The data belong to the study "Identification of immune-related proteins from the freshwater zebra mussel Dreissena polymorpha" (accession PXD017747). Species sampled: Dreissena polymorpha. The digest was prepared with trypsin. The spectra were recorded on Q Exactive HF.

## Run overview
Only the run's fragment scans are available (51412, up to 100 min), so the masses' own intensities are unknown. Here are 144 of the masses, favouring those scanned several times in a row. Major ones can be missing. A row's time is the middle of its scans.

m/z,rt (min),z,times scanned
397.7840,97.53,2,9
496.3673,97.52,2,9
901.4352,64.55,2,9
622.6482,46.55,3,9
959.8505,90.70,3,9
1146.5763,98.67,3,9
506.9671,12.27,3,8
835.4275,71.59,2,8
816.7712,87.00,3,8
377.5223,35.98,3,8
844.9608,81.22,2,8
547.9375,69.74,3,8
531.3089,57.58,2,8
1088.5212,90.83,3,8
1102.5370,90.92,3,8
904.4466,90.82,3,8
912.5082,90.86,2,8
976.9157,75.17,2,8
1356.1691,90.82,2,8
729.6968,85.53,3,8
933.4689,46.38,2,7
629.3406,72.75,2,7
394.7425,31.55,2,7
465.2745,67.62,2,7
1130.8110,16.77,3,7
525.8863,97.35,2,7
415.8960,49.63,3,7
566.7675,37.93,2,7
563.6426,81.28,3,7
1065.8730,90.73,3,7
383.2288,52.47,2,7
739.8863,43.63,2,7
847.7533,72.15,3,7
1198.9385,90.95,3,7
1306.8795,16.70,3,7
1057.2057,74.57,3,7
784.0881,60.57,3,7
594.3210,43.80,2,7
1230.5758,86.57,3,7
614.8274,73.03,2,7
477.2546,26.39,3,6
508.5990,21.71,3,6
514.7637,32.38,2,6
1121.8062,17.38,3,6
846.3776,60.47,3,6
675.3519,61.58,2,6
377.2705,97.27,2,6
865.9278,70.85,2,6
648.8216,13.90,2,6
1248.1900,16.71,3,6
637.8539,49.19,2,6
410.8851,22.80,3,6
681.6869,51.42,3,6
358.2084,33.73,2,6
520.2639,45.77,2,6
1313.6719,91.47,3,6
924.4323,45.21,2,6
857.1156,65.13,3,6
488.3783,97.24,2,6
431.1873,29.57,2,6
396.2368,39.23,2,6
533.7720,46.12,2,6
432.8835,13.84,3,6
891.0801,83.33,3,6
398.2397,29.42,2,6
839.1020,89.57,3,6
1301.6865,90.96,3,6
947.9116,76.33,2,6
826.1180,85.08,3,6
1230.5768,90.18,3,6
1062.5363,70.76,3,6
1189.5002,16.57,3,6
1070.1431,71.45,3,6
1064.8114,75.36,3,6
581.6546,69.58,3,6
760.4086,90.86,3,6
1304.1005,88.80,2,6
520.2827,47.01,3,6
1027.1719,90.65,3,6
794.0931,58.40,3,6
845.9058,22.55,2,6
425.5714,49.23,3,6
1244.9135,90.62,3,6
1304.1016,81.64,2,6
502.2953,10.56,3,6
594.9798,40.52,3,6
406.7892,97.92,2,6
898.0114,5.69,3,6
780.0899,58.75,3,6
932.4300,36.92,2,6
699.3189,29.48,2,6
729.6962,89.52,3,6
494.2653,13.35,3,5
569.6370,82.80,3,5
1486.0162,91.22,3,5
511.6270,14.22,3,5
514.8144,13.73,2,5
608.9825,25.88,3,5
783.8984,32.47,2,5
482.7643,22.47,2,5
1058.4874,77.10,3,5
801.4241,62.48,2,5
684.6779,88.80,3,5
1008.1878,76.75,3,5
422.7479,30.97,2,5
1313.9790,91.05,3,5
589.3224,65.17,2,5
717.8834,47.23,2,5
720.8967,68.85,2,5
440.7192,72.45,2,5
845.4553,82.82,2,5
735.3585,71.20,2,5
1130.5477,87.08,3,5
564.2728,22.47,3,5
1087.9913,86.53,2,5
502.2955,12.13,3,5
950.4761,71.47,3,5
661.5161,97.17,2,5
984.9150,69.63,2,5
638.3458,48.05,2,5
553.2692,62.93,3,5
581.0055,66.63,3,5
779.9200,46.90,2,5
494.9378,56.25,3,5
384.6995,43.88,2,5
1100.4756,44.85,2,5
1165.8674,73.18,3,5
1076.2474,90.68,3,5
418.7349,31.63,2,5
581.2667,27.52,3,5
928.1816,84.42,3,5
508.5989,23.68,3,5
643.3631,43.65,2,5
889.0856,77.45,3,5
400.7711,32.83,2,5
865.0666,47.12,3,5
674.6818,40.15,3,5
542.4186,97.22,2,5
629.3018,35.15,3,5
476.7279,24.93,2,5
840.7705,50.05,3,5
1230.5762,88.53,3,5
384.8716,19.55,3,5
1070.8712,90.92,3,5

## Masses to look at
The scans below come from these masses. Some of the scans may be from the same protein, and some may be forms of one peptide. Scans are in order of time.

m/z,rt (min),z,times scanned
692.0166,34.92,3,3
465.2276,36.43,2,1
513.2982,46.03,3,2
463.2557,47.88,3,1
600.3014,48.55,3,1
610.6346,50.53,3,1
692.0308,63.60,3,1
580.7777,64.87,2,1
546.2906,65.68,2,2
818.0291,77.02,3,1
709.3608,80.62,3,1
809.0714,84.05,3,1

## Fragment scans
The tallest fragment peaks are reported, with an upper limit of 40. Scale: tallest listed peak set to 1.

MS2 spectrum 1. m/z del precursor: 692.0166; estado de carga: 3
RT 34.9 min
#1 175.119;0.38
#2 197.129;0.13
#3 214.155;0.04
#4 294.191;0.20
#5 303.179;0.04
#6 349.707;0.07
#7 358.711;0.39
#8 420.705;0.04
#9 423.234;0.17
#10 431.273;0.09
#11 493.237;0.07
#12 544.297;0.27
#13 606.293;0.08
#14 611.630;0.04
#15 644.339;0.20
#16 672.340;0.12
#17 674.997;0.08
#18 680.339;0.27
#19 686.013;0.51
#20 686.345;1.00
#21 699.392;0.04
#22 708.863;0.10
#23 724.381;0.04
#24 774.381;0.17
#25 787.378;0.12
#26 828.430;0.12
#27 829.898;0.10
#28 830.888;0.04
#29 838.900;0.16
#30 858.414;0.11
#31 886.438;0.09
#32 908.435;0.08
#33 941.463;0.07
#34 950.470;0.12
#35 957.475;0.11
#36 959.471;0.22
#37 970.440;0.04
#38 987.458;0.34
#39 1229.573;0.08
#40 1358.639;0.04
Best match: unknown

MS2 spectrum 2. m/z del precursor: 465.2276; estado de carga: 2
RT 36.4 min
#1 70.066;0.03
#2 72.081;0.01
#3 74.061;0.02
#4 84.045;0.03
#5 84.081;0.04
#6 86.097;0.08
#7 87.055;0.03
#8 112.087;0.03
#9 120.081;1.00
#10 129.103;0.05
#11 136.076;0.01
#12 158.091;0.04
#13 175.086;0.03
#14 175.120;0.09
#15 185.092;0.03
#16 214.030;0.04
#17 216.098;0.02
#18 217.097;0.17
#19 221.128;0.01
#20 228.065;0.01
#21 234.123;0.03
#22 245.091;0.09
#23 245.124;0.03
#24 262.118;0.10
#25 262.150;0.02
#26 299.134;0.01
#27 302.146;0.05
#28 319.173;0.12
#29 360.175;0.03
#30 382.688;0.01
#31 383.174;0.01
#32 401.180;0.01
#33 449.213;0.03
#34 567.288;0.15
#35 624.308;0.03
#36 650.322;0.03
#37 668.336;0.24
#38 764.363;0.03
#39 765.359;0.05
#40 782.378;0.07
Best match: FNTTFGSR
Chance of being right: 0.99
Alternatives: none in contention
Protein: RNA helicase (DPMN_135998, A0A9D4JDD9)
Labelled peaks:
  175.120 y1
  262.150 y2
  319.173 y3
  567.288 y5
  668.336 y6
  782.378 y7
  262.118 b2
  158.091 y1-NH3
  245.124 y2-NH3
  302.146 y3-NH3
  449.213 y4-NH3
  650.322 y6-H2O
  764.363 y7-H2O
  765.359 y7-NH3
  382.688 y7-H2O^2
  383.174 y7-NH3^2
  245.091 b2-NH3
  234.123 a2
  216.098 NT internal
  74.061 immonium T
  87.055 immonium N
  112.087 immonium R-NH3
  120.081 immonium F

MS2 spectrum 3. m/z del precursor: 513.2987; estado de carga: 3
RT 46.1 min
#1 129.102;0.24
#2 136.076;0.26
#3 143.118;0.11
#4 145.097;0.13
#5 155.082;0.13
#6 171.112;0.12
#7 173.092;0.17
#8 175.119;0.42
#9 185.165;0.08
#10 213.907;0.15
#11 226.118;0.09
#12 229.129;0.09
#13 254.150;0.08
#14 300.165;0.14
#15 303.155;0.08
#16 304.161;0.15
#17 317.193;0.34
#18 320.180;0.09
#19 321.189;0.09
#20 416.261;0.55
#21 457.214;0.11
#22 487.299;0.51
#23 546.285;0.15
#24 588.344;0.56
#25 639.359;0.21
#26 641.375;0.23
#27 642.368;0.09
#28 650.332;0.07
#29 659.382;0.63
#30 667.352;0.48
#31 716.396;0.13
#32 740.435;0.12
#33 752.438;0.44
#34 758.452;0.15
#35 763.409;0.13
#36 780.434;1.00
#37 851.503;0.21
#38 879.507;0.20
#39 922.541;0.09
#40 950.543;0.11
Best match: NGERPILVATAVAAR
Chance of being right: 0.99
Alternatives: none in contention
Protein: RNA helicase (DPMN_135998, A0A9D4JDD9)
Labelled peaks:
  175.119 y1
  317.193 y3
  416.261 y4
  487.299 y5
  588.344 y6
  659.382 y7
  758.452 y8
  457.214 b4
  667.352 b6
  780.434 b7
  879.507 b8
  950.543 b9
  229.129 y2-NH3
  300.165 y3-NH3
  641.375 y7-H2O
  321.189 y7-H2O^2
  740.435 y8-H2O
  763.409 b7-NH3
  639.359 a6
  752.438 a7
  922.541 a9
  143.118 VA-CO internal
  145.097 AT-CO internal
  155.082 AT-H2O internal
  171.112 VA internal
  173.092 AT internal

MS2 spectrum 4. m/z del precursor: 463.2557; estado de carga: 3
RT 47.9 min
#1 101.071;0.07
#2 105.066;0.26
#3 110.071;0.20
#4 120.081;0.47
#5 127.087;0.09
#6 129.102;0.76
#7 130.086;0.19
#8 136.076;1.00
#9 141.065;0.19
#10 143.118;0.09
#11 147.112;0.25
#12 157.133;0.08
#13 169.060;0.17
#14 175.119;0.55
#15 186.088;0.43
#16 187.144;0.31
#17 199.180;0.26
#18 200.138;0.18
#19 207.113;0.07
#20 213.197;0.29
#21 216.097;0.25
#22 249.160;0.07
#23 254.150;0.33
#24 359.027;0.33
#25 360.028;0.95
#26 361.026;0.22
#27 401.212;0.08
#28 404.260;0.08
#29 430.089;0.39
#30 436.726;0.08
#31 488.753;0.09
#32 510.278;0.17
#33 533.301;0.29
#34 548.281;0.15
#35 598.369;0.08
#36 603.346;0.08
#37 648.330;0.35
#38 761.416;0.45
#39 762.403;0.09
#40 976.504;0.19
Best match: ANLLSQLDETKR
Chance of being right: 0.99
Alternatives: none in contention
Protein: Myosin heavy chain (DPMN_182601, A0A9D4I5J7)
Labelled peaks:
  175.119 y1
  404.260 y3
  533.301 y4
  648.330 y5
  761.416 y6
  976.504 y8
  488.753 y8^2
  186.088 b2
  436.726 y7-NH3^2
  169.060 b2-NH3
  101.071 immonium Q

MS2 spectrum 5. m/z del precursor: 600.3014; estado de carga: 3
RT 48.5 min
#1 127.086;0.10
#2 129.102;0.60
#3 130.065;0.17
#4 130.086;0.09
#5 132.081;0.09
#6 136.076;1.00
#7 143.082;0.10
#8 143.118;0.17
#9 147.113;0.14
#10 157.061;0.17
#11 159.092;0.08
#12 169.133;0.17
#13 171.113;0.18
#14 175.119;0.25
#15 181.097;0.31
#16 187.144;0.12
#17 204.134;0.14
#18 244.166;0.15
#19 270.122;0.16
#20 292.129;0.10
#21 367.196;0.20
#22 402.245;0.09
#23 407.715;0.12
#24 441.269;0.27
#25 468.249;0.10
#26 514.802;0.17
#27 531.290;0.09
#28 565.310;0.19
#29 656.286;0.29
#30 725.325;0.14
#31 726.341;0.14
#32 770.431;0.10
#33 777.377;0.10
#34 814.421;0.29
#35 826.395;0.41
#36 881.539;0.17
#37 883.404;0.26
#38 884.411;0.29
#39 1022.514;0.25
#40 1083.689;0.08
Best match: YQEDKLPVGISSDYGK
Chance of being right: 0.90
Alternatives: none in contention
Protein: Malectin domain-containing protein (DPMN_010685, A0A9D4N2H7)
Labelled peaks:
  147.113 y1
  204.134 y2
  367.196 y3
  656.286 y6
  826.395 y8
  1022.514 y10
  292.129 b2
  777.377 b6
  129.102 y1-H2O
  130.086 y1-NH3
  136.076 immonium Y

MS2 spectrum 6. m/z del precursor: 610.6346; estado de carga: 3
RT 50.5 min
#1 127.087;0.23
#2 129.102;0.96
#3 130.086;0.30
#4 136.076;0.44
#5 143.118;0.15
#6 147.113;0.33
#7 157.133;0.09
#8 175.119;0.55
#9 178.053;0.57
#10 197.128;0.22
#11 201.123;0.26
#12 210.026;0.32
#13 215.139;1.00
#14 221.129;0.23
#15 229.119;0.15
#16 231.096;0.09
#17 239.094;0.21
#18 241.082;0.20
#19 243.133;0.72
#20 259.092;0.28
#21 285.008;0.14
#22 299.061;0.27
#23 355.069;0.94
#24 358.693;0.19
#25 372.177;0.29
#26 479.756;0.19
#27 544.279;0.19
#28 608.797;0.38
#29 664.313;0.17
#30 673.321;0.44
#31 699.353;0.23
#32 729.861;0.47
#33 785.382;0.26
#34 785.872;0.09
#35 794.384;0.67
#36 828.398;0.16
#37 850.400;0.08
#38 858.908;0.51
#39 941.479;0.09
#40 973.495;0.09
Best match: IEELEEELEAERANR
Chance of being right: 0.99
Alternatives: none in contention
Protein: Myosin heavy chain (DPMN_182601, A0A9D4I5J7)
Labelled peaks:
  175.119 y1
  358.693 y6^2
  479.756 y8^2
  544.279 y9^2
  608.797 y10^2
  673.321 y11^2
  729.861 y12^2
  794.384 y13^2
  858.908 y14^2
  243.133 b2
  372.177 b3
  828.398 b14^2
  699.353 y6-NH3
  941.479 y8-NH3
  664.313 y11-H2O^2
  785.382 y13-H2O^2
  785.872 y13-NH3^2
  850.400 y14-NH3^2
  215.139 a2
  231.096 EE-CO internal
  241.082 EE-H2O internal
  259.092 EE internal

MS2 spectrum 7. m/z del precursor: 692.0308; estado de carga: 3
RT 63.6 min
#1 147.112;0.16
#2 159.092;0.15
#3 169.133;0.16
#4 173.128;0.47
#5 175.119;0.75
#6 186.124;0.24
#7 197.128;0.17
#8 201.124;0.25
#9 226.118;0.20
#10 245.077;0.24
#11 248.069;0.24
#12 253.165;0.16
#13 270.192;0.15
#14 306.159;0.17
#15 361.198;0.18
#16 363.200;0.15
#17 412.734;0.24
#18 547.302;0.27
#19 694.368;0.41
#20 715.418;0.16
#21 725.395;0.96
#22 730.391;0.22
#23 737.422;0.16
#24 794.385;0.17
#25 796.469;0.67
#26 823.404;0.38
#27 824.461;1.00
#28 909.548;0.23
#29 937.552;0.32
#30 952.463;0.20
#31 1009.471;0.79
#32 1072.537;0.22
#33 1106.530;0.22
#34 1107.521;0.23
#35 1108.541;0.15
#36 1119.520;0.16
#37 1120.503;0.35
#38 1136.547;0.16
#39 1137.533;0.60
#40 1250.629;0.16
Best match: IRPETQVIQGEEFSVWR
Chance of being right: 0.99
Alternatives: none in contention
Protein: Uncharacterized protein (DPMN_000462, A0A9D4RS19)
Labelled peaks:
  175.119 y1
  361.198 y2
  547.302 y4
  694.368 y5
  823.404 y6
  952.463 y7
  1009.471 y8
  1137.533 y9
  1250.629 y10
  270.192 b2
  725.395 b6
  363.200 b6^2
  824.461 b7
  412.734 b7^2
  937.552 b8
  1119.520 y9-H2O
  1120.503 y9-NH3
  253.165 b2-NH3
  796.469 a7
  909.548 a8
  159.092 immonium W

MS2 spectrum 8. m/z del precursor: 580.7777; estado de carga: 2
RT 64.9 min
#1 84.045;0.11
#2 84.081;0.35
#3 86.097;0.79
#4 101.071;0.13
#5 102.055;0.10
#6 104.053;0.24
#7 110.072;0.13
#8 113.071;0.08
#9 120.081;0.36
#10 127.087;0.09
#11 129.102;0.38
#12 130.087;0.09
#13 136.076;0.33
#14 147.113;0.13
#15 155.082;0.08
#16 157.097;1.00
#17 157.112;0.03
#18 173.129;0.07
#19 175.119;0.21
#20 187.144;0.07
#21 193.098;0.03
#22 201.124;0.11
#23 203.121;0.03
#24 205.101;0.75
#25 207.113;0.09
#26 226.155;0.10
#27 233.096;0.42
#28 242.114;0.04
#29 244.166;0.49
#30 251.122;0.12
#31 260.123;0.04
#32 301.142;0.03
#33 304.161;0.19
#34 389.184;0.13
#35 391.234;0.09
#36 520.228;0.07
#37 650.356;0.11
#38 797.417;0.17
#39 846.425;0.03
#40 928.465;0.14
Best match: TMMFSATFPK
Chance of being right: 0.99
Alternatives: none in contention
Protein: RNA helicase (DPMN_135998, A0A9D4JDD9)
Labelled peaks:
  147.113 y1
  244.166 y2
  391.234 y3
  650.356 y6
  797.417 y7
  928.465 y8
  233.096 b2
  129.102 y1-H2O
  130.087 y1-NH3
  226.155 y2-H2O
  205.101 a2
  242.114 SAT-H2O internal
  260.123 SAT internal
  84.081 immonium K-NH3
  104.053 immonium M
  120.081 immonium F

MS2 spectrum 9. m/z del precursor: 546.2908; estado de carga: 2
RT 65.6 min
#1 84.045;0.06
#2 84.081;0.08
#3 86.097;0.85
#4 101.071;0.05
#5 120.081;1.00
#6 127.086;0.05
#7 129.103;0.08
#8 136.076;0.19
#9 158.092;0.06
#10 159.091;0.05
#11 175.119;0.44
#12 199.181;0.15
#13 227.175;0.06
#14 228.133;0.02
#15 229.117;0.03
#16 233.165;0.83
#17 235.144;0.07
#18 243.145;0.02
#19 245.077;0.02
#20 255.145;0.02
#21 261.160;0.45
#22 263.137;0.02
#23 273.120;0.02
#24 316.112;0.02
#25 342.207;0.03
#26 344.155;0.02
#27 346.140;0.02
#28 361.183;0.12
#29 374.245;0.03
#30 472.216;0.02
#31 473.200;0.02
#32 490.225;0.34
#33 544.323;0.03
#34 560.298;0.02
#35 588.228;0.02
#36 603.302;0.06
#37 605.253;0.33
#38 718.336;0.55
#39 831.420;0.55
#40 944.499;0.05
Best match: FLILDEADR
Chance of being right: 0.99
Alternatives: none in contention
Protein: RNA helicase (DPMN_135998, A0A9D4JDD9)
Labelled peaks:
  175.119 y1
  361.183 y3
  490.225 y4
  605.253 y5
  718.336 y6
  831.420 y7
  944.499 y8
  261.160 b2
  374.245 b3
  158.092 y1-NH3
  273.120 y2-NH3
  344.155 y3-NH3
  472.216 y4-H2O
  473.200 y4-NH3
  588.228 y5-NH3
  233.165 a2
  199.181 LI-CO internal
  227.175 LI internal
  229.117 LD internal
  245.077 DE internal
  316.112 DEA internal
  84.045 immonium E-H2O
  86.097 immonium L/I
  120.081 immonium F

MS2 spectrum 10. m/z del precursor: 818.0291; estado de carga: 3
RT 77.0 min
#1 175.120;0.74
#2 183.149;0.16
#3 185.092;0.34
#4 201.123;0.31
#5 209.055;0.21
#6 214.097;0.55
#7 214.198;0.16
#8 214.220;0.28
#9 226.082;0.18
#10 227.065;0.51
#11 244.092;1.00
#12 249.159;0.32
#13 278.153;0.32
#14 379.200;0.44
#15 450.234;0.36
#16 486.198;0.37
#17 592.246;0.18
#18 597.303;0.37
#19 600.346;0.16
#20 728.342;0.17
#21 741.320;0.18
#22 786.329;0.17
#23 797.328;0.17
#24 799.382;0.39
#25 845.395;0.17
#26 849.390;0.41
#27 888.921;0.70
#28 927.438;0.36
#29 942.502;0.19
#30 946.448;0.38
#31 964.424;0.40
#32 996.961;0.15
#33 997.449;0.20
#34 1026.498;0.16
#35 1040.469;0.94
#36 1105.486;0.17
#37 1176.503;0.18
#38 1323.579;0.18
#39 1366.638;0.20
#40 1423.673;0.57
Best match: WWSTDSPLRFPDDC[Carbamidomethyl]NSEALR
Chance of being right: 0.90
Alternatives: none in contention
Protein: Uncharacterized protein (DPMN_037638, A0A9D4RMH9)
Labelled peaks:
  175.120 y1
  849.390 y7
  964.424 y8
  1176.503 y10
  1323.579 y11
  845.395 y14^2
  888.921 y15^2
  946.448 y16^2
  996.961 y17^2
  1040.469 y18^2

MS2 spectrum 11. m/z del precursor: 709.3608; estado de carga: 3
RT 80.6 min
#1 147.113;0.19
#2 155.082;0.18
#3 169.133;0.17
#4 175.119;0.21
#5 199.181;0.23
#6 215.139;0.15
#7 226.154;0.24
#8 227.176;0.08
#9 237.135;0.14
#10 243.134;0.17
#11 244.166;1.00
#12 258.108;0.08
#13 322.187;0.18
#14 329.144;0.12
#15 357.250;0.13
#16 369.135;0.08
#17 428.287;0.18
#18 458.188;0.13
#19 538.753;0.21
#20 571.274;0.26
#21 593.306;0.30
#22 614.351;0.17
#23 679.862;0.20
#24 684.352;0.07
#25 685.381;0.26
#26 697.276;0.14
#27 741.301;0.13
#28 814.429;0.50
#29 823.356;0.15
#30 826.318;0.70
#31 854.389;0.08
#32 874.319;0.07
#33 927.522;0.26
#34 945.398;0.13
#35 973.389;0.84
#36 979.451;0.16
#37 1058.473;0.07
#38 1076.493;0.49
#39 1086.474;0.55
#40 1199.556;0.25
Best match: VHDTDEEFLLIEAADALPK
Chance of being right: 0.99
Alternatives: none in contention
Protein: Ecdysoneless (DPMN_026029, A0A9D4LSN6)
Labelled peaks:
  147.113 y1
  244.166 y2
  357.250 y3
  428.287 y4
  614.351 y6
  685.381 y7
  814.429 y8
  927.522 y9
  237.135 b2
  697.276 b6
  826.318 b7
  973.389 b8
  1086.474 b9
  1199.556 b10
  226.154 y2-H2O
  945.398 a8
  1058.473 a9
  199.181 LL-CO internal
  215.139 IE-CO internal
  227.176 LL internal
  243.134 IE internal
  258.108 AAD internal
  329.144 AADA internal

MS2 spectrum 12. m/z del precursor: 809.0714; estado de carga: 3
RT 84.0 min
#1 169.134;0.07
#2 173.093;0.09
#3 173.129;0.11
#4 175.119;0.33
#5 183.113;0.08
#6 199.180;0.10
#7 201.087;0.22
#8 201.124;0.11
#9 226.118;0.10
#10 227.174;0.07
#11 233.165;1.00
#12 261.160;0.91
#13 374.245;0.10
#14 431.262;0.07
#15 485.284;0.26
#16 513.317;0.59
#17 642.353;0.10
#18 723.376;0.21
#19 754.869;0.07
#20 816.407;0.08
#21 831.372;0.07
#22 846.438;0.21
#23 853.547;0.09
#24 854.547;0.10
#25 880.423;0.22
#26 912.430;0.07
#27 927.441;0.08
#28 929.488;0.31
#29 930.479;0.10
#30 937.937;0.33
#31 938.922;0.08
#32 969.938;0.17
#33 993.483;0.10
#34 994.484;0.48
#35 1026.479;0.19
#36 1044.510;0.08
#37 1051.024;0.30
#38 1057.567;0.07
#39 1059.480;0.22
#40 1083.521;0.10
Relative to scan 9, this peptide measures about 1333.63 Da heavier. Recurring here: that scan's b2, b3 and y1.
Best match: FLILDEADRMLDM[Oxidation]GFEPQIR
Chance of being right: 0.98
Alternatives: none in contention
Protein: RNA helicase (DPMN_135998, A0A9D4JDD9)
Labelled peaks:
  175.119 y1
  513.317 y4
  642.353 y5
  846.438 y7
  993.483 y8
  754.869 y12^2
  912.430 y15^2
  969.938 y16^2
  1026.479 y17^2
  261.160 b2
  374.245 b3
  929.488 y8-CH4SO
  1044.510 y9-CH4SO
  880.423 y15-CH4SO^2
  937.937 y16-CH4SO^2
  994.484 y17-CH4SO^2
  233.165 a2
  173.093 EA-CO internal
  199.180 LI-CO internal
  201.087 EA internal
  226.118 PQ internal
  227.174 LI internal

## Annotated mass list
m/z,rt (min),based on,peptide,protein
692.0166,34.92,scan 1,unassigned,-
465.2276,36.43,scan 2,FNTTFGSR,RNA helicase (A0A9D4JDD9)
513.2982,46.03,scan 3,NGERPILVATAVAAR,RNA helicase (A0A9D4JDD9)
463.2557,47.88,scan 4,ANLLSQLDETKR,Myosin heavy chain (A0A9D4I5J7)
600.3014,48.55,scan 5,YQEDKLPVGISSDYGK,Malectin domain-containing protein (A0A9D4N2H7)
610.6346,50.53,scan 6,IEELEEELEAERANR,Myosin heavy chain (A0A9D4I5J7)
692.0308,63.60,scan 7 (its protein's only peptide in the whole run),IRPETQVIQGEEFSVWR,Uncharacterized protein (A0A9D4RS19) (rests on one peptide)
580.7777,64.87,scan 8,TMMFSATFPK,RNA helicase (A0A9D4JDD9)
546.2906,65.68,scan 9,FLILDEADR,RNA helicase (A0A9D4JDD9)
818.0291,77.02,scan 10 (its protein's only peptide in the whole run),WWSTDSPLRFPDDC[Carbamidomethyl]NSEALR,Uncharacterized protein (A0A9D4RMH9) (rests on one peptide)
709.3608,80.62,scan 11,VHDTDEEFLLIEAADALPK,Ecdysoneless (A0A9D4LSN6)
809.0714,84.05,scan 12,FLILDEADRMLDM[Oxidation]GFEPQIR,RNA helicase (A0A9D4JDD9)

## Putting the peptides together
- Scans 2, 3, 8, 9 and 12: 5 peptides of RNA helicase (DPMN_135998, A0A9D4JDD9). These scans cover residues 457-476, 492-501, 615-629 and 720-727 of its 784 residues.
- Scans 4 and 6: 2 peptides of Myosin heavy chain (DPMN_182601, A0A9D4I5J7). These scans cover residues 1113-1127 and 1304-1315 of its 1947 residues.